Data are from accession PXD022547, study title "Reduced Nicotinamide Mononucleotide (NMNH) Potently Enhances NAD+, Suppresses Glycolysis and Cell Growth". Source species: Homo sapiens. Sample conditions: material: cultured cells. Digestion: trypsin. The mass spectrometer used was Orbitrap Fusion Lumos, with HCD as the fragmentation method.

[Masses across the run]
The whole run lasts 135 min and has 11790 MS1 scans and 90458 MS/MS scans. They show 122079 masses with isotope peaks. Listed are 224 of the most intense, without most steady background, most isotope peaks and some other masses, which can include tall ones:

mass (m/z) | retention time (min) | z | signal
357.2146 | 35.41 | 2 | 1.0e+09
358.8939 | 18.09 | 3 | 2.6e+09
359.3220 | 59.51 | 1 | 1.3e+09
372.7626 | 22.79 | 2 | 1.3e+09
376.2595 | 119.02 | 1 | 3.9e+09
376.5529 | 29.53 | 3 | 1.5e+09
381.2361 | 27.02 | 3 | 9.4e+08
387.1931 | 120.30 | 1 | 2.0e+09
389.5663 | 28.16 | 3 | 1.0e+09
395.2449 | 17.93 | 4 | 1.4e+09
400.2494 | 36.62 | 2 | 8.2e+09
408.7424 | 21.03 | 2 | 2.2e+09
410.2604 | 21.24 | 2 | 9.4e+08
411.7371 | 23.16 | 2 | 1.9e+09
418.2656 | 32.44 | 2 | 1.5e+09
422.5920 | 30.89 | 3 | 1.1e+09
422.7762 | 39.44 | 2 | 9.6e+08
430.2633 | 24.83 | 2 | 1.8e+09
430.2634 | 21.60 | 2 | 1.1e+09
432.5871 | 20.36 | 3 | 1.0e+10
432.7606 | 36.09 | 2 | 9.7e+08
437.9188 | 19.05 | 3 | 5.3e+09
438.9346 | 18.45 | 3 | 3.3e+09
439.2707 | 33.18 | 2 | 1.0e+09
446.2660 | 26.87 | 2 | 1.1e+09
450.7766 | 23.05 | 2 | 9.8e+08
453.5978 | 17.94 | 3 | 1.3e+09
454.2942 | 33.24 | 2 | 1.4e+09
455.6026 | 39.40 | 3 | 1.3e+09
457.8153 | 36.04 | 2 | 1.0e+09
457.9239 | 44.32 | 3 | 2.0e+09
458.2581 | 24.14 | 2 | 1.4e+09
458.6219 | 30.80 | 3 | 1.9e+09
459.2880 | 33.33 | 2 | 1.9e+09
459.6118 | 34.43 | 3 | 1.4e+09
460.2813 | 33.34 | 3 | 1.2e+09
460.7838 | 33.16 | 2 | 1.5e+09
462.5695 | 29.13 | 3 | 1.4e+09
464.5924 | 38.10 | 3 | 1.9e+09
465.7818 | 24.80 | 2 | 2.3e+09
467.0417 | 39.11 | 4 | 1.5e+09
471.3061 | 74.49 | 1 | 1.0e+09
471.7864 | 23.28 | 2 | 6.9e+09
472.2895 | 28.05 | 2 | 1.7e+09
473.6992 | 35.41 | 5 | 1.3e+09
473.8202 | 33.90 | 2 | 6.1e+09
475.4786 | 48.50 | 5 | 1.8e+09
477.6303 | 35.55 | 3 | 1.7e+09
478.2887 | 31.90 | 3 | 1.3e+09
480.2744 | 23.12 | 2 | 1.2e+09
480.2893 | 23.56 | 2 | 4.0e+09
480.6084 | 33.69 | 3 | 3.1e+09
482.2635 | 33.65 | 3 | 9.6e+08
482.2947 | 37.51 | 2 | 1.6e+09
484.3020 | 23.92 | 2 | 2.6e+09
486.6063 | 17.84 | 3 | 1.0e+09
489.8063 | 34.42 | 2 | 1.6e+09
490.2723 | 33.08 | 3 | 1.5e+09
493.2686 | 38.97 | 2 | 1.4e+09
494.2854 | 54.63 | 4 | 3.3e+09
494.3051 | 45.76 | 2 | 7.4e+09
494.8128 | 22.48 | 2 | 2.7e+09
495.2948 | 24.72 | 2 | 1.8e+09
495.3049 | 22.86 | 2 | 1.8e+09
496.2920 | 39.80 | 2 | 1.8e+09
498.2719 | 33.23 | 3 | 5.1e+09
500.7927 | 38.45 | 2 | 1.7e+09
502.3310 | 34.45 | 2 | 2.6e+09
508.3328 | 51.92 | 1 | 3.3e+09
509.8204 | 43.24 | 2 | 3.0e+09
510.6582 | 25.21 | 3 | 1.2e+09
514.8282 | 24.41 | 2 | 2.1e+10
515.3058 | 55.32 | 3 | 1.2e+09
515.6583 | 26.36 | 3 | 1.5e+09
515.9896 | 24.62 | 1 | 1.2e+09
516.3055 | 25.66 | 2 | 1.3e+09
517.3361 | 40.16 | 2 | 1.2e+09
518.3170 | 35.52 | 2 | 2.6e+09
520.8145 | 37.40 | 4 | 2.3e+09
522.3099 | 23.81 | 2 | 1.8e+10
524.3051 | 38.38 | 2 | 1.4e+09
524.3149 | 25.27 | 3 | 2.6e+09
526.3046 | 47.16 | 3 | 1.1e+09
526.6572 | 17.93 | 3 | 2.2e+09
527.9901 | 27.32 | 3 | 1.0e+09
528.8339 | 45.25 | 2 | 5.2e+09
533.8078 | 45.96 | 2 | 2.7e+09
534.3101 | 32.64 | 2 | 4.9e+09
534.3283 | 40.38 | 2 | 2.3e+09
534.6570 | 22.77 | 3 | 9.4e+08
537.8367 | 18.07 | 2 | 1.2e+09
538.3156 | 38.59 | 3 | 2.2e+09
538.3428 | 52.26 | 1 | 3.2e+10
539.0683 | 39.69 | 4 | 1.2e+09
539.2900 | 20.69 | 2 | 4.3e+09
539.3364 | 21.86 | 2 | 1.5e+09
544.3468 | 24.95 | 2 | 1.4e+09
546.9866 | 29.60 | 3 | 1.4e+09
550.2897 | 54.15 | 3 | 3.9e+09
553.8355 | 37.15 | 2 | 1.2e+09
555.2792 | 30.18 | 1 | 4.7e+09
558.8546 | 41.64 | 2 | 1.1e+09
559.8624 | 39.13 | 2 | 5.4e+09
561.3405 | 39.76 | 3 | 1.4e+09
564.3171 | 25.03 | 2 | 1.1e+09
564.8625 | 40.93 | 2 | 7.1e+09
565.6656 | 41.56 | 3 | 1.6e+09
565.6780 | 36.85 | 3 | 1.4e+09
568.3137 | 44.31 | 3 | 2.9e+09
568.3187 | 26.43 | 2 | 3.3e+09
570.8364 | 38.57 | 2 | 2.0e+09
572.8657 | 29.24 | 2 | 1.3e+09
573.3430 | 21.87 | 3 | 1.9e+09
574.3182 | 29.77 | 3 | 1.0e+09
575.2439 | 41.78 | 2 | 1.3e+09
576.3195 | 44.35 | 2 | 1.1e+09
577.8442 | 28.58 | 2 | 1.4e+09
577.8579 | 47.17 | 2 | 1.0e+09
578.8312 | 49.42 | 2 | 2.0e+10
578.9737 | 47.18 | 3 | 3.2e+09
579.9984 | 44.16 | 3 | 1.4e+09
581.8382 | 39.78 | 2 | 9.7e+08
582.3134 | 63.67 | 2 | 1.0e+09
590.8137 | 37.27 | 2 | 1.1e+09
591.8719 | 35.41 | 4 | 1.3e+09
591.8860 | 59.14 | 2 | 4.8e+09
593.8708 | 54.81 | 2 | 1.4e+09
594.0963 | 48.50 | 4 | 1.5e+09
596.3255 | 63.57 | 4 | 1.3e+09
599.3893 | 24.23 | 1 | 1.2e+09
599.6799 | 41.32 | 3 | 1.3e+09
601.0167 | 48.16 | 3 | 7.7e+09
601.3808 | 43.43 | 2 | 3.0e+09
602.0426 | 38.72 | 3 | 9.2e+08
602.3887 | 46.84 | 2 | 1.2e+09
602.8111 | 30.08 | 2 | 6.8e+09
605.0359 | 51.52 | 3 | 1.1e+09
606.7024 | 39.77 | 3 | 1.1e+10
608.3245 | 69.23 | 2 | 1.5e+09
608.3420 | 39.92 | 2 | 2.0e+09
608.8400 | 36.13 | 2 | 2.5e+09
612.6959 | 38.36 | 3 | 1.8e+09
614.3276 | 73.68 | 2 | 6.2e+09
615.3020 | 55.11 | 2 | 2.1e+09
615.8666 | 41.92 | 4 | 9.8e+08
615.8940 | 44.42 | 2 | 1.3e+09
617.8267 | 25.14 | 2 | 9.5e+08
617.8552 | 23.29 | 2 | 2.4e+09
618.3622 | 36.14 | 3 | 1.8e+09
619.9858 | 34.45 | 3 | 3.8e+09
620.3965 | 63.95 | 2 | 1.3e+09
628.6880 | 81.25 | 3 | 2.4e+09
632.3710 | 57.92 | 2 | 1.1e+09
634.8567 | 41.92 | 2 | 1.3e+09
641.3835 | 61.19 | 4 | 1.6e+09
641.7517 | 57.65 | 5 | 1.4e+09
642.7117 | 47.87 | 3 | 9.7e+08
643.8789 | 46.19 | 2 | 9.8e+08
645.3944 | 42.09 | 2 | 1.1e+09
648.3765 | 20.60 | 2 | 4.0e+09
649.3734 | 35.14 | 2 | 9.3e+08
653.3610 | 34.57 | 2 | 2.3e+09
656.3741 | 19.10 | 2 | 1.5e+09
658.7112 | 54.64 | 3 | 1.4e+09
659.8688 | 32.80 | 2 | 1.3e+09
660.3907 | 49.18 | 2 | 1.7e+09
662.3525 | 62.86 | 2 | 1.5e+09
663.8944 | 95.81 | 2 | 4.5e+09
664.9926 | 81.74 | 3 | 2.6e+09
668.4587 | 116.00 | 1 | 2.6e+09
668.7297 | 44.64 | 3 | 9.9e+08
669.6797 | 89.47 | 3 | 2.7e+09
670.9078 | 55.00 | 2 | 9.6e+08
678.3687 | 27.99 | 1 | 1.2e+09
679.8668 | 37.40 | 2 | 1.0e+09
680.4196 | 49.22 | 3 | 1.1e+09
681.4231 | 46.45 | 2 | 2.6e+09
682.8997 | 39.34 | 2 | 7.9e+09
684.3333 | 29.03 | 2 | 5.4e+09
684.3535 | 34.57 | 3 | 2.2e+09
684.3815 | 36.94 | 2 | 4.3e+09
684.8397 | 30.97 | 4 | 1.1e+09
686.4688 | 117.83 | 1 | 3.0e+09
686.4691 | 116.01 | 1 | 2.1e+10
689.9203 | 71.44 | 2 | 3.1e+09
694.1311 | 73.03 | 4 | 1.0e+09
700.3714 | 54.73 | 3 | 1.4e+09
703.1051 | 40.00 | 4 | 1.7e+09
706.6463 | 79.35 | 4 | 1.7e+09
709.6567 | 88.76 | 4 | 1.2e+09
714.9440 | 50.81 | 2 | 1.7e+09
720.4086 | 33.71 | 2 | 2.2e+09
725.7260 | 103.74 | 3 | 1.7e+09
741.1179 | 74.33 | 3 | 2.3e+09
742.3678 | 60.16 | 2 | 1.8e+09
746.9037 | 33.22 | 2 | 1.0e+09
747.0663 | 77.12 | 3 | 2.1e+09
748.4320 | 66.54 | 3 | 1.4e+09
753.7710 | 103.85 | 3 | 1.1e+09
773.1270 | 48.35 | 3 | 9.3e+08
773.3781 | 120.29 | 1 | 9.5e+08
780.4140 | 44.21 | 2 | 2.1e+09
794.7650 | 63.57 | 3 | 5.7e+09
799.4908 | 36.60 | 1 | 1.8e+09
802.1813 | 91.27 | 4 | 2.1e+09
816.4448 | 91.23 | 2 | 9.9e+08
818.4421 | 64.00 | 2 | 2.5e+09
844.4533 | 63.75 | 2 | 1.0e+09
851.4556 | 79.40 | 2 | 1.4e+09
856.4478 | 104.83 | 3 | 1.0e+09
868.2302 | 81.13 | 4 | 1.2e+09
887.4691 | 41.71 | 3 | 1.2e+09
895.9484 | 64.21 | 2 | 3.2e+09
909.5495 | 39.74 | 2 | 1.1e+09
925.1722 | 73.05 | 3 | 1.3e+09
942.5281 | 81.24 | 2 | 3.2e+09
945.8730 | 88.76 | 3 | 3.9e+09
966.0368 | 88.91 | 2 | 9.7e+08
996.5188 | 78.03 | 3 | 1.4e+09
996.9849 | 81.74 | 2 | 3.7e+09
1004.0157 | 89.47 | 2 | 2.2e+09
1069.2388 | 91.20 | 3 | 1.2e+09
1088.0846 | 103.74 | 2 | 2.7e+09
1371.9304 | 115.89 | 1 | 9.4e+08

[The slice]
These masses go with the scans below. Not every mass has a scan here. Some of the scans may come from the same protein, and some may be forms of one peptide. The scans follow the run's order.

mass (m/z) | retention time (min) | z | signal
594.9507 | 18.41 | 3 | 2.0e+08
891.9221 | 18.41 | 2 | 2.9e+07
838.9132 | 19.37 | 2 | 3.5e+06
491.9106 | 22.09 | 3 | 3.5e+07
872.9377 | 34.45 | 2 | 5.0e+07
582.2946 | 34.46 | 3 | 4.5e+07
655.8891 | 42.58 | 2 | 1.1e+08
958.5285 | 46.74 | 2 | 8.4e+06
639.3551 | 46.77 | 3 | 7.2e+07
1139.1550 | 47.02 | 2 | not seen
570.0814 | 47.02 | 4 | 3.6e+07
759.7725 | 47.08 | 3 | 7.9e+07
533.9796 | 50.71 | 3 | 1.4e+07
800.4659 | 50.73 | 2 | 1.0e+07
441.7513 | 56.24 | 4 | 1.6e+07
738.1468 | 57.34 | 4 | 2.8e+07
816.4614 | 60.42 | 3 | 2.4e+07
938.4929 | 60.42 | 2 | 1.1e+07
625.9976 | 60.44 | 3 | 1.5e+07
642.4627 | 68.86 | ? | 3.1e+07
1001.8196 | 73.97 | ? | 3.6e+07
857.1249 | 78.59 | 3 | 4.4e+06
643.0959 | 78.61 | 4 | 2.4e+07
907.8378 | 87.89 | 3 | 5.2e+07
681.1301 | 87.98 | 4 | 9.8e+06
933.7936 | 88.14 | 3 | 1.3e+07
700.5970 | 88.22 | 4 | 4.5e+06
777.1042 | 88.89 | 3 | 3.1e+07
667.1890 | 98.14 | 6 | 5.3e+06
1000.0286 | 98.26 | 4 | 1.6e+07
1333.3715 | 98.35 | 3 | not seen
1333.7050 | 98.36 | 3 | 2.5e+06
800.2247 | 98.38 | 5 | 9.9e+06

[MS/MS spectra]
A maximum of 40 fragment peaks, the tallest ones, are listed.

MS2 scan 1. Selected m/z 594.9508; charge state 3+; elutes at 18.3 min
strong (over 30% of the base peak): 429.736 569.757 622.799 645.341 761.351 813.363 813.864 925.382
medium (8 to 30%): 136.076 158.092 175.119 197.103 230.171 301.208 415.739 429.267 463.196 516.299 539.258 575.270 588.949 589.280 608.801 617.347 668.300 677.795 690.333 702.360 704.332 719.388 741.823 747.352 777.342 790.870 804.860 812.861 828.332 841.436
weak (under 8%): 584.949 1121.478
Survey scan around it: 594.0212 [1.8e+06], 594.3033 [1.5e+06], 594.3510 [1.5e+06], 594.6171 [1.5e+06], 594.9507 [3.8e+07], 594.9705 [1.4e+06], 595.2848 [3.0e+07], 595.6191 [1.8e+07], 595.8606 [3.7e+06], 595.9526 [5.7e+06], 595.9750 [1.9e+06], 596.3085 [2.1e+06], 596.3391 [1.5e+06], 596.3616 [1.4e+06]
Peak annotations:
| m/z | ion |
|---|---|
| 175.119 | y1 |
| 539.258 | y4 |
| 668.300 | y5 |
| 828.332 | y6 |
| 925.382 | y7 |
| 463.196 | y7^2 |
| 569.757 | y9^2 |
| 677.795 | y11^2 |
| 741.823 | y12^2 |
| 301.208 | b1 |
| 429.267 | b2 |
| 516.299 | b3 |
| 645.341 | b4 |
| 702.360 | b5 |
| 429.736 | b6^2 |
| 622.799 | b9^2 |
| 704.332 | b10^2 |
| 761.351 | b11^2 |
| 158.092 | y1-NH3 |
| 1121.478 | y9-NH3 |
| 841.436 | b6-NH3 |
| 617.347 | a4 |
| 588.949 | p-H2O^3 |
| 589.280 | p-NH3^3 |
| 136.076 | imm Y |
| 230.171 | whole tag |
Proposed peptides:
#1 [+229.1629]-AQSEGRPC[+57.0215]EYNSR [almost certain]

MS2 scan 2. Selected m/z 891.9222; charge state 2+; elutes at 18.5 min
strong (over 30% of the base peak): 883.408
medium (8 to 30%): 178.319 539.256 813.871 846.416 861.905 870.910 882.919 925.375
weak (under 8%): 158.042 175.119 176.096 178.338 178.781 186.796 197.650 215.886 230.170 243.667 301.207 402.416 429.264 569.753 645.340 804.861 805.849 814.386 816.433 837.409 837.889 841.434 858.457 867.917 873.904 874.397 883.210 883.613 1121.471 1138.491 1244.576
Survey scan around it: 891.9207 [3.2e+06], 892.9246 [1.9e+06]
The same neutral mass as scan 1, at another charge and at about the same time. The peaks in common include that scan's b1, b2, b4, y1, y4, y7 and y9^2.
Peak annotations:
| m/z | ion |
|---|---|
| 175.119 | y1 |
| 539.256 | y4 |
| 925.375 | y7 |
| 1138.491 | y9 |
| 569.753 | y9^2 |
| 301.207 | b1 |
| 429.264 | b2 |
| 645.340 | b4 |
| 858.457 | b6 |
| 1244.576 | b9 |
| 804.861 | b12^2 |
| 1121.471 | y9-NH3 |
| 841.434 | b6-NH3 |
| 882.919 | p-H2O^2 |
| 883.408 | p-NH3^2 |
| 230.170 | whole tag |
Proposed peptides:
#1 [+229.1629]-AQSEGRPC[+57.0215]EYNSR [almost certain]

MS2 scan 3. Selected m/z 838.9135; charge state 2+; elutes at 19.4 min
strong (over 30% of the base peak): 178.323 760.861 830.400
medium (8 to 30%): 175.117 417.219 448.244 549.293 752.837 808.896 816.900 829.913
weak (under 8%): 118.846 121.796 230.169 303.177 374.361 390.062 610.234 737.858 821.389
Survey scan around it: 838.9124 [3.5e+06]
Peak annotations:
| m/z | ion |
|---|---|
| 175.117 | y1 |
| 303.177 | y2 |
| 417.219 | y3 |
| 448.244 | b2 |
| 549.293 | b3 |
| 829.913 | p-H2O^2 |
| 830.400 | p-NH3^2 |
| 230.169 | whole tag |
Proposed peptides:
#1 [+229.1629]-SMTPAEREENQR [more likely than not]

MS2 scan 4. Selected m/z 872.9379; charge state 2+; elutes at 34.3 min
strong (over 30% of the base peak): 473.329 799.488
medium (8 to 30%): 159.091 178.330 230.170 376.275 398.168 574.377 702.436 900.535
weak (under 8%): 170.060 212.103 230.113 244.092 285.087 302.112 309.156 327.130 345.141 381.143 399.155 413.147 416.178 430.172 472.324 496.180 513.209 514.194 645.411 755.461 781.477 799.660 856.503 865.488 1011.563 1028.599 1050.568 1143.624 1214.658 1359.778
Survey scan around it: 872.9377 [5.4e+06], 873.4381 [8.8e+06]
Peak annotations:
| m/z | ion |
|---|---|
| 376.275 | y1 |
| 473.329 | y2 |
| 574.377 | y3 |
| 645.411 | y4 |
| 702.436 | y5 |
| 799.488 | y6 |
| 900.535 | y7 |
| 1028.599 | y8 |
| 1143.624 | y9 |
| 1214.658 | y10 |
| 302.112 | b2 |
| 430.172 | b3 |
| 781.477 | y6-H2O |
| 1011.563 | y8-NH3 |
| 413.147 | b3-NH3 |
| 513.209 | b4-H2O |
| 514.194 | b4-NH3 |
| 212.103 | QT-H2O internal |
| 230.113 | QT internal |
| 244.092 | DQ internal |
| 327.130 | DQT-H2O internal |
| 345.141 | DQT internal |
| 416.178 | DQTA internal |
| 159.091 | imm W |
| 230.170 | whole tag |
Proposed peptides:
#1 WDQTADQTPGATPK[+229.1629] [almost certain]

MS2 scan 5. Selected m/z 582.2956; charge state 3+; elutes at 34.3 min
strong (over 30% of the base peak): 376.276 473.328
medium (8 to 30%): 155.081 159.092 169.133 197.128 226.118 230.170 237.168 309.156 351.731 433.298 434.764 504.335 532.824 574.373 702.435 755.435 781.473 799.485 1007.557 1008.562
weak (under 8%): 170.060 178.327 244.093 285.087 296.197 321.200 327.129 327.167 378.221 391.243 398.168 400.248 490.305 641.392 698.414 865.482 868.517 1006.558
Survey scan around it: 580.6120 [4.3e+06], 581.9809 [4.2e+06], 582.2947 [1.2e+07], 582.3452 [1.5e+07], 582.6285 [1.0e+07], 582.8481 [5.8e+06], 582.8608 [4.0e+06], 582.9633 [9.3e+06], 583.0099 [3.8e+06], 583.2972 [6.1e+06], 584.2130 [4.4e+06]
Same neutral mass as scan 4, in a different charge state and at about the same time. The peaks in common include that scan's y1, y2, y3, y5 and y6.
Peak annotations:
| m/z | ion |
|---|---|
| 376.276 | y1 |
| 473.328 | y2 |
| 237.168 | y2^2 |
| 574.373 | y3 |
| 702.435 | y5 |
| 799.485 | y6 |
| 400.248 | y6^2 |
| 781.473 | y6-H2O |
| 391.243 | y6-H2O^2 |
| 155.081 | PG internal |
| 226.118 | PGA internal |
| 244.093 | DQ internal |
| 309.156 | QTP-H2O internal |
| 327.167 | QTP internal |
| 159.092 | imm W |
| 230.170 | whole tag |
Proposed peptides:
#1 WDQTADQTPGATPK[+229.1629] [highly likely]

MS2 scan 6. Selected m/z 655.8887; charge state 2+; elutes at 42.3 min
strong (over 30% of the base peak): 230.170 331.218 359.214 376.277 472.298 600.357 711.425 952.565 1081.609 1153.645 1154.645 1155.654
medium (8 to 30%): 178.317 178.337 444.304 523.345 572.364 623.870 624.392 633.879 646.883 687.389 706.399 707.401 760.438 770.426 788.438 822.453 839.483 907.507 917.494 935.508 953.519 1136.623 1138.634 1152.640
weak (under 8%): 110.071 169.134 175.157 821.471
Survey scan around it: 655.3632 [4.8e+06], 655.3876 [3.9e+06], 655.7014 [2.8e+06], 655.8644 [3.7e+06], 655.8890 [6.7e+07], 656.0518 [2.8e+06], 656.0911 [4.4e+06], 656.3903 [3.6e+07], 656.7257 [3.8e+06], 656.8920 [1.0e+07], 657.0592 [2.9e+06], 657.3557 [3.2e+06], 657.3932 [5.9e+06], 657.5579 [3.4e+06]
Peak annotations:
| m/z | ion |
|---|---|
| 376.277 | y1 |
| 523.345 | y2 |
| 624.392 | y3 |
| 711.425 | y4 |
| 839.483 | y5 |
| 952.565 | y6 |
| 359.214 | b1 |
| 472.298 | b2 |
| 600.357 | b3 |
| 687.389 | b4 |
| 788.438 | b5 |
| 935.508 | b6 |
| 821.471 | y5-H2O |
| 822.453 | y5-NH3 |
| 770.426 | b5-H2O |
| 917.494 | b6-H2O |
| 331.218 | a1 |
| 444.304 | a2 |
| 572.364 | a3 |
| 760.438 | a5 |
| 907.507 | a6 |
| 646.883 | p-H2O^2 |
| 230.170 | whole tag |
Proposed peptides:
#1 [+229.1629]-ELQSTFK[+229.1629] [almost certain]

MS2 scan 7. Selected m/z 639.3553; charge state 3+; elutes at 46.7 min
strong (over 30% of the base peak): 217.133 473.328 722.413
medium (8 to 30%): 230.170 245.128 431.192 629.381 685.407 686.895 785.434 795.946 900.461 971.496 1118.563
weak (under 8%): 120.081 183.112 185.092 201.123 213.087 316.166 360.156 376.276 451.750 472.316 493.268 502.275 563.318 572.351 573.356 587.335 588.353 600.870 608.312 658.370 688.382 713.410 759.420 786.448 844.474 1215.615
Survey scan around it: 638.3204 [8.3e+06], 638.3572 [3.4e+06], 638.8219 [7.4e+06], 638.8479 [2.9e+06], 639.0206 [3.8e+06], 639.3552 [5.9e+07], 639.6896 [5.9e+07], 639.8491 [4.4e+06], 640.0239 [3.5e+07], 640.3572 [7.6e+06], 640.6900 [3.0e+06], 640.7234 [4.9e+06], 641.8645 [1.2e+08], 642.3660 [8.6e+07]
Peak annotations:
| m/z | ion |
|---|---|
| 376.276 | y1 |
| 473.328 | y2 |
| 588.353 | y3 |
| 685.407 | y4 |
| 786.448 | y5 |
| 600.870 | y7^2 |
| 629.381 | y8^2 |
| 686.895 | y9^2 |
| 722.413 | y10^2 |
| 795.946 | y11^2 |
| 844.474 | y12^2 |
| 563.318 | y12^3 |
| 713.410 | y10-H2O^2 |
| 201.123 | a2 |
| 185.092 | DP-CO internal |
| 213.087 | DP internal |
| 217.133 | PF-CO internal |
| 245.128 | PF internal |
| 316.166 | PFA internal |
| 360.156 | DPF internal |
| 431.192 | DPFA internal |
| 573.356 | GGK[+229.1629]T internal |
| 587.335 | DGGK[+229.1629] internal |
| 120.081 | imm F |
| 230.170 | whole tag |
Proposed peptides:
#1 LDPFADGGK[+229.1629]TPDPK[+229.1629] [almost certain]

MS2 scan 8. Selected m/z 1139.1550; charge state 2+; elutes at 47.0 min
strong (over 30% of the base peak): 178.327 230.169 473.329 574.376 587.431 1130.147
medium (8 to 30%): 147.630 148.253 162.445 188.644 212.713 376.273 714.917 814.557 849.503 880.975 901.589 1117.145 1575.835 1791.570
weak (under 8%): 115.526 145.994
Peak annotations:
| m/z | ion |
|---|---|
| 376.273 | y1 |
| 473.329 | y2 |
| 574.376 | y3 |
| 849.503 | y5 |
| 587.431 | b1 |
| 814.557 | b3 |
| 901.589 | b4 |
| 714.917 | b9^2 |
| 1130.147 | p-H2O^2 |
| 230.169 | whole tag |
Proposed peptides:
#1 [+229.1629]-K[+229.1629]LNSPEETAFQTPK[+229.1629] [almost certain]

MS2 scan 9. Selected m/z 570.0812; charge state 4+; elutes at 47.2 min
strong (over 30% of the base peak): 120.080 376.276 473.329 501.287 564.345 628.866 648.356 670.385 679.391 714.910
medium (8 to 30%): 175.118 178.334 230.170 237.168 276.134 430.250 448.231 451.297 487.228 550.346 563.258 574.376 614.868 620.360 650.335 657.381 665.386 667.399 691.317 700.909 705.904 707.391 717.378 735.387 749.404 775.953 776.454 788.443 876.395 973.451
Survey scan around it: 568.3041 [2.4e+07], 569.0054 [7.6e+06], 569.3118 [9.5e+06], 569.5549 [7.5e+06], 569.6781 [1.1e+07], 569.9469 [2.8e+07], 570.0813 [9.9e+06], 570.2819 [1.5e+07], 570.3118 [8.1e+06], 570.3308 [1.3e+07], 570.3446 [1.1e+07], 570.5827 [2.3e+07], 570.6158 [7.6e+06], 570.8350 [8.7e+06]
Same neutral mass as scan 8, in a different charge state and at about the same time. Recurring here: scan 8's b9^2, y1, y2 and y3.
Peak annotations:
| m/z | ion |
|---|---|
| 376.276 | y1 |
| 473.329 | y2 |
| 237.168 | y2^2 |
| 574.376 | y3 |
| 451.297 | b4^2 |
| 564.345 | b6^2 |
| 628.866 | b7^2 |
| 679.391 | b8^2 |
| 714.910 | b9^2 |
| 788.443 | b10^2 |
| 670.385 | b8-H2O^2 |
| 705.904 | b9-H2O^2 |
| 276.134 | FQ internal |
| 120.080 | imm F |
| 230.170 | whole tag |
Proposed peptides:
#1 [+229.1629]-K[+229.1629]LNSPEETAFQTPK[+229.1629] [almost certain]
Likely co-fragmented peptide: [+229.1629]-EAAFSPGQQDWSR [z=3] - y1 175.118, b2 430.250, y3 448.231, b3 501.287, y4 563.258, b4 648.356, y5 691.317, b5 735.387, y7 876.395, y8 973.451

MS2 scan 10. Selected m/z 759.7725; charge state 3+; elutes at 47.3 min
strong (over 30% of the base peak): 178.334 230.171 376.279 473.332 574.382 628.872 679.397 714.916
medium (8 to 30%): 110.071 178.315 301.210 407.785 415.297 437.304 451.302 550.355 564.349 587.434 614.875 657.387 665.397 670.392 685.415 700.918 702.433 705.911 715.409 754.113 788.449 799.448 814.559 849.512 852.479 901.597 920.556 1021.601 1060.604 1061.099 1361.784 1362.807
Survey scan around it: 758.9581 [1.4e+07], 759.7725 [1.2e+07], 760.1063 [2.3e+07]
The same neutral mass as scan 9, in a different charge state and at about the same time. Shared peaks include that scan's b6^2, b7^2, b8^2, b9^2, b10^2, y1, y2 and y3.
Peak annotations:
| m/z | ion |
|---|---|
| 376.279 | y1 |
| 473.332 | y2 |
| 574.382 | y3 |
| 849.512 | y5 |
| 920.556 | y6 |
| 1021.601 | y7 |
| 587.434 | b1 |
| 814.559 | b3 |
| 407.785 | b3^2 |
| 901.597 | b4 |
| 451.302 | b4^2 |
| 564.349 | b6^2 |
| 628.872 | b7^2 |
| 679.397 | b8^2 |
| 714.916 | b9^2 |
| 788.449 | b10^2 |
| 852.479 | b11^2 |
| 685.415 | y4-NH3 |
| 670.392 | b8-H2O^2 |
| 705.911 | b9-H2O^2 |
| 230.171 | whole tag |
Proposed peptides:
#1 [+229.1629]-K[+229.1629]LNSPEETAFQTPK[+229.1629] [almost certain]

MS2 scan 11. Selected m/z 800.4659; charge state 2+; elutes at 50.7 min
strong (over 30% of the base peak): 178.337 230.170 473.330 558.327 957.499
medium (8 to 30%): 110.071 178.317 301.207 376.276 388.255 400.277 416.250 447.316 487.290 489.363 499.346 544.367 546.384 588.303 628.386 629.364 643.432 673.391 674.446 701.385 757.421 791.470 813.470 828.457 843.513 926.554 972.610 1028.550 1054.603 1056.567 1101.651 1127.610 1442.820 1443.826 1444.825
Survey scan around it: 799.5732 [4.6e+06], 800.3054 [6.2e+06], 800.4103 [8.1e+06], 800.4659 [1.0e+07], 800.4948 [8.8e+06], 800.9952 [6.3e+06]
Peak annotations:
| m/z | ion |
|---|---|
| 376.276 | y1 |
| 473.330 | y2 |
| 544.367 | y3 |
| 643.432 | y4 |
| 843.513 | y6 |
| 416.250 | b1 |
| 487.290 | b2 |
| 558.327 | b3 |
| 629.364 | b4 |
| 757.421 | b5 |
| 828.457 | b6 |
| 957.499 | b7 |
| 1056.567 | b8 |
| 1127.610 | b9 |
| 388.255 | a1 |
| 791.470 | p-H2O^2 |
| 230.170 | whole tag |
Proposed peptides:
#1 [+229.1629]-WAAAQAEVAPK[+229.1629] [almost certain]
Likely co-fragmented peptide: [+229.1629]-AVVEGQLQVAK[+229.1629] [z=2] - b2 400.277, y2 447.316, b3 499.346, y3 546.384, b4 628.386, b6 813.470, b7 926.554, y7 972.610, y8 1101.651

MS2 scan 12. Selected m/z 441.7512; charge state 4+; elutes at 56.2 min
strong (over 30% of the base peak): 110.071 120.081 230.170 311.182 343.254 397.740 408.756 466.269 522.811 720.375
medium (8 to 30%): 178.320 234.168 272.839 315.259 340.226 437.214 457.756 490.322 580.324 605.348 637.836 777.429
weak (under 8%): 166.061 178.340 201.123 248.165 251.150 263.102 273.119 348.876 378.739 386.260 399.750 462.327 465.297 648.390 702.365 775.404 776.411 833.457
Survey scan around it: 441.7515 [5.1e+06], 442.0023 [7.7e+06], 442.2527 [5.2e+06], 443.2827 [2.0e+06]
Peak annotations:
| m/z | ion |
|---|---|
| 437.214 | y3 |
| 397.740 | y4^2 |
| 466.269 | y5^2 |
| 311.182 | y5^3 |
| 522.811 | y6^2 |
| 348.876 | y6^3 |
| 580.324 | y7^2 |
| 637.836 | y8^2 |
| 343.254 | b1 |
| 490.322 | b2 |
| 605.348 | b3 |
| 720.375 | b4 |
| 833.457 | b5 |
| 273.119 | y2-NH3 |
| 457.756 | y5-NH3^2 |
| 702.365 | b4-H2O |
| 315.259 | a1 |
| 462.327 | a2 |
| 251.150 | IH internal |
| 263.102 | FN[+0.9840] internal |
| 110.071 | imm H |
| 120.081 | imm F |
| 230.170 | whole tag |
Proposed peptides:
#1 [+229.1629]-LFN[+0.9840]DIHK[+229.1629]FRD [almost certain]

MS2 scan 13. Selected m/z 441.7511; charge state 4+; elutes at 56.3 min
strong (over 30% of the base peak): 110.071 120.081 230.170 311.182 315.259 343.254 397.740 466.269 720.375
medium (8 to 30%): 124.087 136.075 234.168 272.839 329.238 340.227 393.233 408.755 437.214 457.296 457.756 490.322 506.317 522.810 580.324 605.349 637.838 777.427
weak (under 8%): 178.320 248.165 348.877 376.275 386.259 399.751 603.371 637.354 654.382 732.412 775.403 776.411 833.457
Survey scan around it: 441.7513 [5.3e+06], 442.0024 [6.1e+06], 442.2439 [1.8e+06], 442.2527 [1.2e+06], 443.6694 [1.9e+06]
Same precursor as scan 12 and at about the same time. Recurring here: that scan's y3, y4^2, y5^2, y5^3, y6^2, y6^3, y7^2 and y8^2.
Peak annotations:
| m/z | ion |
|---|---|
| 437.214 | y3 |
| 397.740 | y4^2 |
| 466.269 | y5^2 |
| 311.182 | y5^3 |
| 522.810 | y6^2 |
| 348.877 | y6^3 |
| 580.324 | y7^2 |
| 637.838 | y8^2 |
| 343.254 | b1 |
| 490.322 | b2 |
| 605.349 | b3 |
| 720.375 | b4 |
| 833.457 | b5 |
| 457.756 | y5-NH3^2 |
| 315.259 | a1 |
| 110.071 | imm H |
| 120.081 | imm F |
| 230.170 | whole tag |
Proposed peptides:
#1 [+229.1629]-LFN[+0.9840]DIHK[+229.1629]FRD [almost certain]

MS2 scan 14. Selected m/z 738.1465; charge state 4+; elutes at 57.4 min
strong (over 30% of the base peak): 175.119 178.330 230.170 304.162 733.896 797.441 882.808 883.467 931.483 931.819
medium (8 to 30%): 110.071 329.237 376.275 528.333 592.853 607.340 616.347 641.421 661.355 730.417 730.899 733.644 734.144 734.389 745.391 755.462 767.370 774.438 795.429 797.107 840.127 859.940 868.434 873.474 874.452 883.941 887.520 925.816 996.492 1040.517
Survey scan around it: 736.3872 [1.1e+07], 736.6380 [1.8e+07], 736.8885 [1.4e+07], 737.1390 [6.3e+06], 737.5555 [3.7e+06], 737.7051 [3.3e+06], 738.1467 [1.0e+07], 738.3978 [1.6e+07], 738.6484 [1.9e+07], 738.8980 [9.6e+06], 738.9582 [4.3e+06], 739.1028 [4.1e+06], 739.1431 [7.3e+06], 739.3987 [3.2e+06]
Peak annotations:
| m/z | ion |
|---|---|
| 175.119 | y1 |
| 304.162 | y2 |
| 616.347 | y8^2 |
| 745.391 | y10^2 |
| 874.452 | y20^3 |
| 329.237 | b1 |
| 528.333 | b3 |
| 641.421 | b4 |
| 755.462 | b5 |
| 592.853 | b9^2 |
| 730.899 | b11^2 |
| 795.429 | b12^2 |
| 859.940 | b13^2 |
| 730.417 | b15^3 |
| 797.107 | b17^3 |
| 882.808 | b19^3 |
| 925.816 | b20^3 |
| 607.340 | y8-H2O^2 |
| 996.492 | y14-NH3^2 |
| 733.644 | p-H2O^4 |
| 733.896 | p-NH3^4 |
| 230.170 | whole tag |
| 734.144 | p-NH3^4+i |
| 734.389 | p-NH3^4+2i |
| 797.441 | b17^3+i |
Proposed peptides:
#1 [+229.1629]-VQAINVSSRFEEEIK[+229.1629]AEQEER [almost certain]
Likely co-fragmented peptide: [+229.1629]-GC[+57.0215]ITIIGGGDTATC[+57.0215]C[+57.0215]AK[+229.1629] [z=3] - y1 376.275, b4 661.355, y4 767.370, b5 774.438, b6 887.520

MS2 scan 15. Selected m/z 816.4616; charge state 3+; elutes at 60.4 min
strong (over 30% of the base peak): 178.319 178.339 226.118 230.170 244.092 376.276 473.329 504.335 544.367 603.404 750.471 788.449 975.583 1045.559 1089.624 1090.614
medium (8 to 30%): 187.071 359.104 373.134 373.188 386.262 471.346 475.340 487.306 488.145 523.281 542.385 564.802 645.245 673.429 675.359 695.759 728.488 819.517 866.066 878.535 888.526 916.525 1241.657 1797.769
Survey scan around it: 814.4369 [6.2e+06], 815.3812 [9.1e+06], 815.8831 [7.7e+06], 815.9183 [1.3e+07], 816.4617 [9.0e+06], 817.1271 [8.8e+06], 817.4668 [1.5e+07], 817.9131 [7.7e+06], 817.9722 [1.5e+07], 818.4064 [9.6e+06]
Peak annotations:
| m/z | ion |
|---|---|
| 376.276 | y1 |
| 504.335 | y2 |
| 603.404 | y3 |
| 750.471 | y4 |
| 878.535 | y5 |
| 975.583 | y6 |
| 1089.624 | y7 |
| 471.346 | b2 |
| 542.385 | b3 |
| 673.429 | b4 |
| 788.449 | b5 |
| 916.525 | b6 |
| 1045.559 | b7 |
| 523.281 | b7^2 |
| 487.306 | y2-NH3 |
| 226.118 | PQ internal |
| 244.092 | DQ internal |
| 373.134 | DQE internal |
| 373.188 | PQF internal |
| 230.170 | whole tag |
Proposed peptides:
#1 LK[+229.1629]AMDQEITVNPQFVQK[+229.1629] [almost certain]

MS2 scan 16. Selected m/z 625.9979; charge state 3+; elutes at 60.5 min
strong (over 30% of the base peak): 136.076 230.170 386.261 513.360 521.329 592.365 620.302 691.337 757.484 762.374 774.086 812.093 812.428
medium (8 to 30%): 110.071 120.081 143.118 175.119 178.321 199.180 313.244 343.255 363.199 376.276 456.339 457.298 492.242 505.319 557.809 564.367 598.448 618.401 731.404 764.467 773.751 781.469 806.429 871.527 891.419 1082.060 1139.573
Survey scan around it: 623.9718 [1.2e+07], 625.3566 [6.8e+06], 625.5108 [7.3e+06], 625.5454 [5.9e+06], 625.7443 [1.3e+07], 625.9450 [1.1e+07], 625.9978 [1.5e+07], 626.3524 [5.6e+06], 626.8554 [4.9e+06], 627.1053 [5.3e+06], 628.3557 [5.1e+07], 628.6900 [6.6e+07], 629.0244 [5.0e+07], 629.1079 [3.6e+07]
Peak annotations:
| m/z | ion |
|---|---|
| 175.119 | y1 |
| 363.199 | y3 |
| 492.242 | y4 |
| 620.302 | y5 |
| 691.337 | y6 |
| 762.374 | y7 |
| 891.419 | y8 |
| 343.255 | b1 |
| 456.339 | b2 |
| 513.360 | b3 |
| 757.484 | b5 |
| 871.527 | b6 |
| 230.170 | whole tag |
Proposed peptides:
#1 [+229.1629]-LIGLMNNEAAQESTR [almost certain]

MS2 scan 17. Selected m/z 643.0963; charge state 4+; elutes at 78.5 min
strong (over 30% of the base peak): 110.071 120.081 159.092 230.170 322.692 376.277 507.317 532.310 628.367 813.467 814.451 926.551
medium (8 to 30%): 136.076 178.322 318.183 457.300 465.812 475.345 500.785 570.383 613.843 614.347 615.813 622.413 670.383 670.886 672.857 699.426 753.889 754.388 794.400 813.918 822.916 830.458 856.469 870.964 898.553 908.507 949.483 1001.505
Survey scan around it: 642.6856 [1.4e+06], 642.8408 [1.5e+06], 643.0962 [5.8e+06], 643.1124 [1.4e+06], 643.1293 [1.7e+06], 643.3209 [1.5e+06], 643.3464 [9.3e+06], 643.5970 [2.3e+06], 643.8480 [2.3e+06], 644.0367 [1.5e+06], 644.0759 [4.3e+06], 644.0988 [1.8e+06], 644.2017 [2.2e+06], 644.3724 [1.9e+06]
Peak annotations:
| m/z | ion |
|---|---|
| 376.277 | y1 |
| 507.317 | y2 |
| 322.692 | y3^2 |
| 830.458 | y4 |
| 500.785 | y6^2 |
| 615.813 | y8^2 |
| 753.889 | y10^2 |
| 457.300 | b3 |
| 570.383 | b4 |
| 699.426 | b5 |
| 813.467 | b6 |
| 926.551 | b7 |
| 532.310 | b8^2 |
| 613.843 | b9^2 |
| 670.383 | b10^2 |
| 813.918 | b13^2 |
| 898.553 | a7 |
| 110.071 | imm H |
| 136.076 | imm Y |
| 159.092 | imm W |
| 230.170 | whole tag |
| 614.347 | b9^2+i |
| 670.886 | b10^2+i |
| 754.388 | y10^2+i |
Proposed peptides:
#1 [+229.1629]-GIGIENIHYLN[+0.9840]DGLWHMK[+229.1629] [highly likely]

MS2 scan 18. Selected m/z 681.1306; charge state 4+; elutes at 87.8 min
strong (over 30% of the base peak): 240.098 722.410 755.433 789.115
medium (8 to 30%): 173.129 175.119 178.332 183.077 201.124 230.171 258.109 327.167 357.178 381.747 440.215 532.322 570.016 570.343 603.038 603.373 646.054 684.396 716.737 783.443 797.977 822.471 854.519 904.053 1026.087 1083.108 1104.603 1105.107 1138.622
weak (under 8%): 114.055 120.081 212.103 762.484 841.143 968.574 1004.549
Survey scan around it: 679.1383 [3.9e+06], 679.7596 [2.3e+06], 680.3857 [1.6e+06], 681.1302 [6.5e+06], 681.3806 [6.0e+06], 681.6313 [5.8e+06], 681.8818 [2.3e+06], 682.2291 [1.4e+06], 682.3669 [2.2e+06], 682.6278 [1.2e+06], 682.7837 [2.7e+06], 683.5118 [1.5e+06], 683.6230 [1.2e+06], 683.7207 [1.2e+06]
Peak annotations:
| m/z | ion |
|---|---|
| 175.119 | y1 |
| 762.484 | y4 |
| 381.747 | y4^2 |
| 1138.622 | y7 |
| 797.977 | y9^2 |
| 532.322 | y9^3 |
| 854.519 | y10^2 |
| 570.016 | y10^3 |
| 904.053 | y11^2 |
| 603.038 | y11^3 |
| 968.574 | y12^2 |
| 646.054 | y12^3 |
| 1026.087 | y13^2 |
| 684.396 | y13^3 |
| 1083.108 | y14^2 |
| 722.410 | y14^3 |
| 755.433 | y15^3 |
| 789.115 | y16^3 |
| 841.143 | y18^3 |
| 114.055 | b1 |
| 258.109 | b3 |
| 357.178 | b4 |
| 183.077 | b2-H2O |
| 240.098 | b3-H2O |
| 440.215 | b5-H2O |
| 783.443 | b13-H2O^2 |
| 173.129 | VT-CO internal |
| 201.124 | VT internal |
| 120.081 | imm F |
| 230.171 | whole tag |
| 603.373 | y11^3+i |
Proposed peptides:
#1 [+42.0106]-ASGVTVNDEVIK[+229.1629]VFNDMK[+229.1629]VR [almost certain]

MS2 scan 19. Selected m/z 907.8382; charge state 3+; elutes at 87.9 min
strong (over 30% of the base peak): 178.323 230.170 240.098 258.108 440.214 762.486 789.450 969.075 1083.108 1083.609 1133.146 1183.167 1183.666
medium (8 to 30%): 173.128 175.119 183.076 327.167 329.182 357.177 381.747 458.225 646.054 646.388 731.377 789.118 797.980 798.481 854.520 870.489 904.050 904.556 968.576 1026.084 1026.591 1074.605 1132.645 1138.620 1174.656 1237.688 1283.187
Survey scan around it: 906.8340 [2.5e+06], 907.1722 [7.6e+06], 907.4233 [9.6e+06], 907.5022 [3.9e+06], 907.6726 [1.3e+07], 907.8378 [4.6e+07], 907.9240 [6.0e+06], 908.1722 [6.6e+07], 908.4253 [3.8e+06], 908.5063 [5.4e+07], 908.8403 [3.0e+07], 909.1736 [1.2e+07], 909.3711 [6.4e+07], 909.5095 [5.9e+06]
The same neutral mass as scan 18, in a different charge state and at about the same time. The peaks in common include scan 18's y4^2, y7, y9^2, y10^2, y11^2, y12^2, y13^2 and y14^2.
Peak annotations:
| m/z | ion |
|---|---|
| 175.119 | y1 |
| 762.486 | y4 |
| 381.747 | y4^2 |
| 1138.620 | y7 |
| 1237.688 | y8 |
| 797.980 | y9^2 |
| 854.520 | y10^2 |
| 904.050 | y11^2 |
| 968.576 | y12^2 |
| 1026.084 | y13^2 |
| 1083.108 | y14^2 |
| 1132.645 | y15^2 |
| 1183.167 | y16^2 |
| 258.108 | b3 |
| 357.177 | b4 |
| 458.225 | b5 |
| 1074.605 | y14-NH3^2 |
| 1174.656 | y16-NH3^2 |
| 183.076 | b2-H2O |
| 240.098 | b3-H2O |
| 440.214 | b5-H2O |
| 329.182 | a4 |
| 230.170 | whole tag |
| 798.481 | y9^2+i |
| 904.556 | y11^2+i |
| 969.075 | y12^2+i |
| 1026.591 | y13^2+i |
| 1083.609 | y14^2+i |
| 1133.146 | y15^2+i |
Proposed peptides:
#1 [+42.0106]-ASGVTVNDEVIK[+229.1629]VFNDMK[+229.1629]VR [almost certain]

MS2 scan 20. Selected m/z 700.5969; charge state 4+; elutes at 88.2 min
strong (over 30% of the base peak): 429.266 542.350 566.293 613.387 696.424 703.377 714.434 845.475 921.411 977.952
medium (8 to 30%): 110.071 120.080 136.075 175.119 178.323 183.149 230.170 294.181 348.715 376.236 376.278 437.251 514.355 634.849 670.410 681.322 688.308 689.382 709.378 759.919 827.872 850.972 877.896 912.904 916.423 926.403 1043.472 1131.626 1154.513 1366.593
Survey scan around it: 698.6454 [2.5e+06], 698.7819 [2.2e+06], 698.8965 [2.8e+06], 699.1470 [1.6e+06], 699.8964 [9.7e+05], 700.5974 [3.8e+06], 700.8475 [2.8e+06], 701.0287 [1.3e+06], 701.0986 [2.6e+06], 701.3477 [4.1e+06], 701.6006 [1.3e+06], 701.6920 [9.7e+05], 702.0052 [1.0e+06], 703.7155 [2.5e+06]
Peak annotations:
| m/z | ion |
|---|---|
| 175.119 | y1 |
| 437.251 | y3 |
| 566.293 | y4 |
| 681.322 | y5 |
| 926.403 | y7 |
| 1154.513 | y9 |
| 1366.593 | y11 |
| 877.896 | y14^2 |
| 921.411 | y15^2 |
| 977.952 | y16^2 |
| 1043.472 | y17^2 |
| 429.266 | b3 |
| 542.350 | b4 |
| 613.387 | b5 |
| 714.434 | b6 |
| 845.475 | b7 |
| 912.904 | y15-NH3^2 |
| 696.424 | b6-H2O |
| 514.355 | a4 |
| 136.075 | imm Y |
| 230.170 | whole tag |
Proposed peptides:
#1 [+229.1629]-AAGLATMISTMRPDIDNMDEYVR [almost certain]

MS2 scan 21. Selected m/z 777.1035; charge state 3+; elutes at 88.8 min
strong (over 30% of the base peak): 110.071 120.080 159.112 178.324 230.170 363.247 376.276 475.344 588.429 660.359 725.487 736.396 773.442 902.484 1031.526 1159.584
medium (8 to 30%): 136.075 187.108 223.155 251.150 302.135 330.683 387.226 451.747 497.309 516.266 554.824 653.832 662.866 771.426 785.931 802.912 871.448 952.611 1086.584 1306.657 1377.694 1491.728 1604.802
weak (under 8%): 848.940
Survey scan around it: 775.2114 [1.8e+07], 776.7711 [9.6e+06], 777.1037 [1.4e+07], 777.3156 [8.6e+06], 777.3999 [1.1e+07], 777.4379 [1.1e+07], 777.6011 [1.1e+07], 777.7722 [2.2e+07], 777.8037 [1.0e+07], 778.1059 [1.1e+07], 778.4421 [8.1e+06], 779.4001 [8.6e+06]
Peak annotations:
| m/z | ion |
|---|---|
| 376.276 | y1 |
| 475.344 | y2 |
| 588.429 | y3 |
| 725.487 | y4 |
| 363.247 | y4^2 |
| 952.611 | y6 |
| 660.359 | b3 |
| 330.683 | b3^2 |
| 773.442 | b4 |
| 387.226 | b4^2 |
| 902.484 | b5 |
| 451.747 | b5^2 |
| 1031.526 | b6 |
| 516.266 | b6^2 |
| 1159.584 | b7 |
| 1306.657 | b8 |
| 653.832 | b8^2 |
| 1377.694 | b9 |
| 1491.728 | b10 |
| 802.912 | b11^2 |
| 871.448 | b12^2 |
| 771.426 | p-NH3^3 |
| 223.155 | LH-CO internal |
| 251.150 | LH internal |
| 110.071 | imm H |
| 120.080 | imm F |
| 230.170 | whole tag |
Proposed peptides:
#1 [+42.0106]-MEK[+229.1629]IEEQFANLHIVK[+229.1629] [almost certain]

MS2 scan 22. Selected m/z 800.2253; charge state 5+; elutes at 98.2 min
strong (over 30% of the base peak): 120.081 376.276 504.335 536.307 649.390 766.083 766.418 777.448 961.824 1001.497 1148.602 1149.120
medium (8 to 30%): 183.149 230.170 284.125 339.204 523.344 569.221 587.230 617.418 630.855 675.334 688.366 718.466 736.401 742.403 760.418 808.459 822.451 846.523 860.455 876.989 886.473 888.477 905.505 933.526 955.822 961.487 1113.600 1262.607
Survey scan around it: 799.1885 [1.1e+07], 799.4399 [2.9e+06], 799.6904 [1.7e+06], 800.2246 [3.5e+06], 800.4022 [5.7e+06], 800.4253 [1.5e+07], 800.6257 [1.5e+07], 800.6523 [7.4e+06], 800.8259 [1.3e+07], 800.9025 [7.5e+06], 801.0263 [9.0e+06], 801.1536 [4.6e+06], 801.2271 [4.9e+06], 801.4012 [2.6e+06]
Peak annotations:
| m/z | ion |
|---|---|
| 376.276 | y1 |
| 536.307 | y2 |
| 649.390 | y3 |
| 777.448 | y4 |
| 905.505 | y5 |
| 688.366 | y27^5 |
| 675.334 | b4 |
| 630.855 | b7^2 |
| 808.459 | b10^2 |
| 876.989 | b11^2 |
| 933.526 | b12^2 |
| 742.403 | b16^3 |
| 766.083 | b17^3 |
| 860.455 | b20^3 |
| 961.487 | b23^3 |
| 760.418 | y4-NH3 |
| 888.477 | y5-NH3 |
| 284.125 | PAD internal |
| 339.204 | PLQ internal |
| 587.230 | PADTSD internal |
| 230.170 | whole tag |
| 766.418 | b17^3+i |
| 961.824 | b23^3+i |
Proposed peptides:
#1 [+229.1629]-MAQDLK[+229.1629]DIIEHLNTSGAPADTSDPLQQIC[+57.0215]K[+229.1629] [highly likely]
Likely co-fragmented peptide: [+229.1629]-LLEDGEDFNLGDALDSSNSMQTIQK[+229.1629] [z=4] - y2 504.335, y3 617.418, y4 718.466, y5 846.523, b6 886.473, b7 1001.497, b9 1262.607

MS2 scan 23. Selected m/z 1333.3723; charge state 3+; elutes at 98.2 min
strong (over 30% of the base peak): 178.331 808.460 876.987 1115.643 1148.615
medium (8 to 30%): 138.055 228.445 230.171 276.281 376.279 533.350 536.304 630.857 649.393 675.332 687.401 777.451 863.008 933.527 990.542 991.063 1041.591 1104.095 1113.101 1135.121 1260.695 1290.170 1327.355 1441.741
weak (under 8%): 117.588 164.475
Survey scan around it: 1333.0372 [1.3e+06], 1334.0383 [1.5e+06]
Peak annotations:
| m/z | ion |
|---|---|
| 376.279 | y1 |
| 536.304 | y2 |
| 649.393 | y3 |
| 777.451 | y4 |
| 1115.643 | y7 |
| 675.332 | b4 |
| 1260.695 | b7 |
| 630.857 | b7^2 |
| 687.401 | b8^2 |
| 808.460 | b10^2 |
| 876.987 | b11^2 |
| 933.527 | b12^2 |
| 990.542 | b13^2 |
| 1113.101 | b16^2 |
| 1148.615 | b17^2 |
| 1290.170 | b20^2 |
| 1441.741 | b23^2 |
| 1104.095 | b16-H2O^2 |
| 1327.355 | p-NH3^3 |
| 230.171 | whole tag |
Proposed peptides:
#1 [+229.1629]-MAQDLK[+229.1629]DIIEHLNTSGAPADTSDPLQQIC[+57.0215]K[+229.1629] isolated at M+1 [almost certain]

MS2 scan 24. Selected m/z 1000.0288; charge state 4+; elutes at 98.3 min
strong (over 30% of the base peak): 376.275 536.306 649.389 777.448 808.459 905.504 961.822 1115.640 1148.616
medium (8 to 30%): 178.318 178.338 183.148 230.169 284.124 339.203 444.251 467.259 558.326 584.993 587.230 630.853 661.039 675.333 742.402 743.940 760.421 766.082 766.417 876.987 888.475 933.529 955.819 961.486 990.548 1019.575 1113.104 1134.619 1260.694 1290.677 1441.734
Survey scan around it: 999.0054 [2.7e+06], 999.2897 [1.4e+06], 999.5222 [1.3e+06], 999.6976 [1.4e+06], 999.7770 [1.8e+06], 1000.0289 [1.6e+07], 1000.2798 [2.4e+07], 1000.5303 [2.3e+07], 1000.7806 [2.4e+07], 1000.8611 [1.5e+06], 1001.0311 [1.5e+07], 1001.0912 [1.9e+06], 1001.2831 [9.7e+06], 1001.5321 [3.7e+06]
Same neutral mass as scan 22, at another charge and at about the same time. The peaks in common include that scan's b16^3, b17^3, b23^3, y1, y2, y3, y4 and y5.
Peak annotations:
| m/z | ion |
|---|---|
| 376.275 | y1 |
| 536.306 | y2 |
| 649.389 | y3 |
| 777.448 | y4 |
| 905.504 | y5 |
| 1115.640 | y7 |
| 558.326 | y7^2 |
| 675.333 | b4 |
| 1260.694 | b7 |
| 630.853 | b7^2 |
| 743.940 | b9^2 |
| 808.459 | b10^2 |
| 876.987 | b11^2 |
| 584.993 | b11^3 |
| 933.529 | b12^2 |
| 990.548 | b13^2 |
| 1113.104 | b16^2 |
| 742.402 | b16^3 |
| 1148.616 | b17^2 |
| 766.082 | b17^3 |
| 1441.734 | b23^2 |
| 961.486 | b23^3 |
| 760.421 | y4-NH3 |
| 888.475 | y5-NH3 |
| 284.124 | PAD internal |
| 339.203 | PLQ internal |
| 467.259 | PLQQ internal |
| 587.230 | PADTSD internal |
| 230.169 | whole tag |
| 766.417 | b17^3+i |
| 961.822 | b23^3+i |
Proposed peptides:
#1 [+229.1629]-MAQDLK[+229.1629]DIIEHLNTSGAPADTSDPLQQIC[+57.0215]K[+229.1629] [almost certain]

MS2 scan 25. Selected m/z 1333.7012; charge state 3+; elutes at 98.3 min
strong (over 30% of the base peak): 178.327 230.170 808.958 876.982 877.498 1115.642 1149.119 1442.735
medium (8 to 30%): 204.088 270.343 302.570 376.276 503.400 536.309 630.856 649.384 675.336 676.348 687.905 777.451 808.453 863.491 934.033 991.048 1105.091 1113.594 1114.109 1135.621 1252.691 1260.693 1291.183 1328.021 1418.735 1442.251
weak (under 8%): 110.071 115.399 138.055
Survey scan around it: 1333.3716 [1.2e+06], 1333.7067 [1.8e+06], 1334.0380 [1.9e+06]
Peak annotations:
| m/z | ion |
|---|---|
| 376.276 | y1 |
| 536.309 | y2 |
| 649.384 | y3 |
| 777.451 | y4 |
| 1115.642 | y7 |
| 1418.735 | y10 |
| 675.336 | b4 |
| 1260.693 | b7 |
| 630.856 | b7^2 |
| 808.453 | b10^2 |
| 876.982 | b11^2 |
| 991.048 | b13^2 |
| 1113.594 | b16^2 |
| 1149.119 | b17^2 |
| 1442.251 | b23^2 |
| 1105.091 | b16-NH3^2 |
| 110.071 | imm H |
| 230.170 | whole tag |
| 808.958 | b10^2+i |
Proposed peptides:
#1 [+229.1629]-MAQDLK[+229.1629]DIIEHLN[+0.9840]TSGAPADTSDPLQQIC[+57.0215]K[+229.1629] isolated at M+1 [highly likely]

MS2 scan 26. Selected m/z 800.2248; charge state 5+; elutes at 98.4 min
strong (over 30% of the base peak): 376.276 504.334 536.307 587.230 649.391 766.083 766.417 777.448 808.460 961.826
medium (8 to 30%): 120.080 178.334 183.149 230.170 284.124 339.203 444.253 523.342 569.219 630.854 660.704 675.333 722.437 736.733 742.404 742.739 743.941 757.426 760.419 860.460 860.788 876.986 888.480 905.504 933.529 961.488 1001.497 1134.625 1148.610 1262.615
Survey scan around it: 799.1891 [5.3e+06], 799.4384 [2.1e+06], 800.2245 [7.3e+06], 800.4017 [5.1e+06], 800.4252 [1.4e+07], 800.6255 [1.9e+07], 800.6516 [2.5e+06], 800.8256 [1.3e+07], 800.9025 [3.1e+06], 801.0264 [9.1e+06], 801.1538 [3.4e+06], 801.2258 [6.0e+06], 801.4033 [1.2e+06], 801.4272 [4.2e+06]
Same neutral mass as scan 24, at another charge and at about the same time. The peaks in common include that scan's b16^3, b17^3, b23^3, y1, y2, y3, y4 and y5.
Peak annotations:
| m/z | ion |
|---|---|
| 376.276 | y1 |
| 536.307 | y2 |
| 649.391 | y3 |
| 777.448 | y4 |
| 905.504 | y5 |
| 675.333 | b4 |
| 630.854 | b7^2 |
| 743.941 | b9^2 |
| 808.460 | b10^2 |
| 876.986 | b11^2 |
| 933.529 | b12^2 |
| 660.704 | b13^3 |
| 742.404 | b16^3 |
| 766.083 | b17^3 |
| 860.460 | b20^3 |
| 961.488 | b23^3 |
| 760.419 | y4-NH3 |
| 888.480 | y5-NH3 |
| 284.124 | PAD internal |
| 339.203 | PLQ internal |
| 587.230 | PADTSD internal |
| 230.170 | whole tag |
| 742.739 | b16^3+i |
| 766.417 | b17^3+i |
| 860.788 | b20^3+i |
| 961.826 | b23^3+i |
Proposed peptides:
#1 [+229.1629]-MAQDLK[+229.1629]DIIEHLNTSGAPADTSDPLQQIC[+57.0215]K[+229.1629] [almost certain]

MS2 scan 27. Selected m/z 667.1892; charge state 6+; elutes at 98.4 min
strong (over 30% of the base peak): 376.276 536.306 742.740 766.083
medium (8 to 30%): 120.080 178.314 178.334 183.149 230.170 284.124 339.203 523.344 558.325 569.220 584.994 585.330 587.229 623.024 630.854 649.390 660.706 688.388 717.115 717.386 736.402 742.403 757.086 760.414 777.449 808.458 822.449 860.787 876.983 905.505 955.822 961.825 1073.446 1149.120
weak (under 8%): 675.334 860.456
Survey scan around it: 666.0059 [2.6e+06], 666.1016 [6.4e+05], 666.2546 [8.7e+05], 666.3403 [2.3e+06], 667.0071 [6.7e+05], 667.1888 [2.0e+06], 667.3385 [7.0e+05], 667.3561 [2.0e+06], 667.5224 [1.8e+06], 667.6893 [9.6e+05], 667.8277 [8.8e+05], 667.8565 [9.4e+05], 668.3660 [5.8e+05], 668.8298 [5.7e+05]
Peak annotations:
| m/z | ion |
|---|---|
| 376.276 | y1 |
| 536.306 | y2 |
| 649.390 | y3 |
| 777.449 | y4 |
| 905.505 | y5 |
| 558.325 | y7^2 |
| 675.334 | b4 |
| 630.854 | b7^2 |
| 808.458 | b10^2 |
| 876.983 | b11^2 |
| 584.994 | b11^3 |
| 660.706 | b13^3 |
| 742.403 | b16^3 |
| 766.083 | b17^3 |
| 860.456 | b20^3 |
| 760.414 | y4-NH3 |
| 284.124 | PAD internal |
| 339.203 | PLQ internal |
| 587.229 | PADTSD internal |
| 230.170 | whole tag |
| 585.330 | b11^3+i |
| 742.740 | b16^3+i |
| 860.787 | b20^3+i |
Proposed peptides:
#1 [+229.1629]-MAQDLK[+229.1629]DIIEHLNTSGAPADTSDPLQQIC[+57.0215]K[+229.1629] isolated at M+1 [highly likely]

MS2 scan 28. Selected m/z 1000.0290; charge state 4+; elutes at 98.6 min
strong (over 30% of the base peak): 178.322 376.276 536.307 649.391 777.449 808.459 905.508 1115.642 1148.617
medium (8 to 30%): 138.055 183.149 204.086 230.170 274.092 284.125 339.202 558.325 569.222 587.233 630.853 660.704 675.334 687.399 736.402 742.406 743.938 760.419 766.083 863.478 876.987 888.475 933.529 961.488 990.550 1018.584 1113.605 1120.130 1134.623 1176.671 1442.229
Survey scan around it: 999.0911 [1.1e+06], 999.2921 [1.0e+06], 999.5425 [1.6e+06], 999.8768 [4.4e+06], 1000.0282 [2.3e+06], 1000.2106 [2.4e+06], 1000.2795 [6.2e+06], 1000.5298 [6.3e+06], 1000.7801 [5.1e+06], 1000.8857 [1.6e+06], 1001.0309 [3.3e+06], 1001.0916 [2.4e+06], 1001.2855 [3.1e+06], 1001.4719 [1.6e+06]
The same neutral mass as scan 26, in a different charge state and at about the same time. The peaks in common include scan 26's b16^3, b17^3, b23^3, y1, y2, y3, y4 and y5.
Peak annotations:
| m/z | ion |
|---|---|
| 376.276 | y1 |
| 536.307 | y2 |
| 649.391 | y3 |
| 777.449 | y4 |
| 905.508 | y5 |
| 1018.584 | y6 |
| 1115.642 | y7 |
| 558.325 | y7^2 |
| 675.334 | b4 |
| 630.853 | b7^2 |
| 687.399 | b8^2 |
| 743.938 | b9^2 |
| 808.459 | b10^2 |
| 876.987 | b11^2 |
| 933.529 | b12^2 |
| 990.550 | b13^2 |
| 660.704 | b13^3 |
| 742.406 | b16^3 |
| 1148.617 | b17^2 |
| 766.083 | b17^3 |
| 961.488 | b23^3 |
| 760.419 | y4-NH3 |
| 888.475 | y5-NH3 |
| 284.125 | PAD internal |
| 339.202 | PLQ internal |
| 587.233 | PADTSD internal |
| 230.170 | whole tag |
Proposed peptides:
#1 [+229.1629]-MAQDLK[+229.1629]DIIEHLNTSGAPADTSDPLQQIC[+57.0215]K[+229.1629] [almost certain]

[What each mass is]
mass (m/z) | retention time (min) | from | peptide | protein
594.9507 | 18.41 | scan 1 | [+229.1629]-AQSEGRPC[+57.0215]EYNSR | CCN1
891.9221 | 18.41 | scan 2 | [+229.1629]-AQSEGRPC[+57.0215]EYNSR | CCN1
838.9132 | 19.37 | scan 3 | [+229.1629]-SMTPAEREENQR (uncertain) | BPTF, if the peptide is right
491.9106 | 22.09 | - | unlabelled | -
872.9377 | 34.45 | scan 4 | WDQTADQTPGATPK[+229.1629] | SF3B1
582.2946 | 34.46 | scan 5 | WDQTADQTPGATPK[+229.1629] | SF3B1
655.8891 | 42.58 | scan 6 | [+229.1629]-ELQSTFK[+229.1629] | EFHD2
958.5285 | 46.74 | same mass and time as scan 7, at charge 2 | LDPFADGGK[+229.1629]TPDPK[+229.1629] | SF3B1
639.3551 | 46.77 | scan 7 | LDPFADGGK[+229.1629]TPDPK[+229.1629] | SF3B1
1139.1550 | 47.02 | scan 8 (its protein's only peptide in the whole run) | [+229.1629]-K[+229.1629]LNSPEETAFQTPK[+229.1629] | NDC1 (rests on one peptide)
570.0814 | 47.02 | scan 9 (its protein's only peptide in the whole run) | [+229.1629]-K[+229.1629]LNSPEETAFQTPK[+229.1629] | NDC1 (rests on one peptide)
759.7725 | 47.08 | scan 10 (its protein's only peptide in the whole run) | [+229.1629]-K[+229.1629]LNSPEETAFQTPK[+229.1629] | NDC1 (rests on one peptide)
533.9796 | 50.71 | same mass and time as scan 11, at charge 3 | [+229.1629]-WAAAQAEVAPK[+229.1629] | BPTF
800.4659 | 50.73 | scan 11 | [+229.1629]-WAAAQAEVAPK[+229.1629] | BPTF
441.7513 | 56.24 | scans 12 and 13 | [+229.1629]-LFN[+0.9840]DIHK[+229.1629]FRD | CCN1
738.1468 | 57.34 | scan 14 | [+229.1629]-VQAINVSSRFEEEIK[+229.1629]AEQEER | EFHD2
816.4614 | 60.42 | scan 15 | LK[+229.1629]AMDQEITVNPQFVQK[+229.1629] | COPS3
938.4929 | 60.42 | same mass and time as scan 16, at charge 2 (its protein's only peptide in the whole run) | [+229.1629]-LIGLMNNEAAQESTR | VRK2 (rests on one peptide)
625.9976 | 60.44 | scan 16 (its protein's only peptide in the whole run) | [+229.1629]-LIGLMNNEAAQESTR | VRK2 (rests on one peptide)
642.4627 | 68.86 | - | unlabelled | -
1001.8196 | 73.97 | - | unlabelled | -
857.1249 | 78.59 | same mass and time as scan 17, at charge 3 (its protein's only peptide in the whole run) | [+229.1629]-GIGIENIHYLN[+0.9840]DGLWHMK[+229.1629] | MCTS1 (or a close relative) (rests on one peptide)
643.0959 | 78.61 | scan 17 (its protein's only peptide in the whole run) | [+229.1629]-GIGIENIHYLN[+0.9840]DGLWHMK[+229.1629] | MCTS1 (or a close relative) (rests on one peptide)
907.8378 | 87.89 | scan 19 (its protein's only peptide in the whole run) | [+42.0106]-ASGVTVNDEVIK[+229.1629]VFNDMK[+229.1629]VR | CFL2 (rests on one peptide)
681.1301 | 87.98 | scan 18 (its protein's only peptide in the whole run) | [+42.0106]-ASGVTVNDEVIK[+229.1629]VFNDMK[+229.1629]VR | CFL2 (rests on one peptide)
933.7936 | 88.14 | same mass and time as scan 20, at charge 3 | [+229.1629]-AAGLATMISTMRPDIDNMDEYVR | SF3B1
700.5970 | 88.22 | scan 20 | [+229.1629]-AAGLATMISTMRPDIDNMDEYVR | SF3B1
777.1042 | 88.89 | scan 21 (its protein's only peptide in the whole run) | [+42.0106]-MEK[+229.1629]IEEQFANLHIVK[+229.1629] | WDR89 (rests on one peptide)
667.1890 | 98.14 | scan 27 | [+229.1629]-MAQDLK[+229.1629]DIIEHLNTSGAPADTSDPLQQIC[+57.0215]K[+229.1629] isolated at M+1 | NUP62
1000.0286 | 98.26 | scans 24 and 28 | [+229.1629]-MAQDLK[+229.1629]DIIEHLNTSGAPADTSDPLQQIC[+57.0215]K[+229.1629] | NUP62
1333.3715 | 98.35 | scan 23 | [+229.1629]-MAQDLK[+229.1629]DIIEHLNTSGAPADTSDPLQQIC[+57.0215]K[+229.1629] isolated at M+1 | NUP62
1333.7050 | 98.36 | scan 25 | [+229.1629]-MAQDLK[+229.1629]DIIEHLN[+0.9840]TSGAPADTSDPLQQIC[+57.0215]K[+229.1629] isolated at M+1 | NUP62
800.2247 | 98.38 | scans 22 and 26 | [+229.1629]-MAQDLK[+229.1629]DIIEHLNTSGAPADTSDPLQQIC[+57.0215]K[+229.1629] | NUP62

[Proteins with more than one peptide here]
- Scans 1, 2, 12 and 13: 2 peptides of CCN family member 1 (CCN1, O00622). These scans cover residues 93-105 and 372-381 of its 381 residues.
- Scans 4, 5, 7 and 20: 3 peptides of Splicing factor 3B subunit 1 (SF3B1, O75533). These scans cover residues 133-146, 200-213 and 603-625 of its 1304 residues.
- Scans 6 and 14: 2 peptides of EF-hand domain-containing protein D2 (EFHD2, Q96C19). These scans cover residues 198-218 and 234-240 of its 240 residues.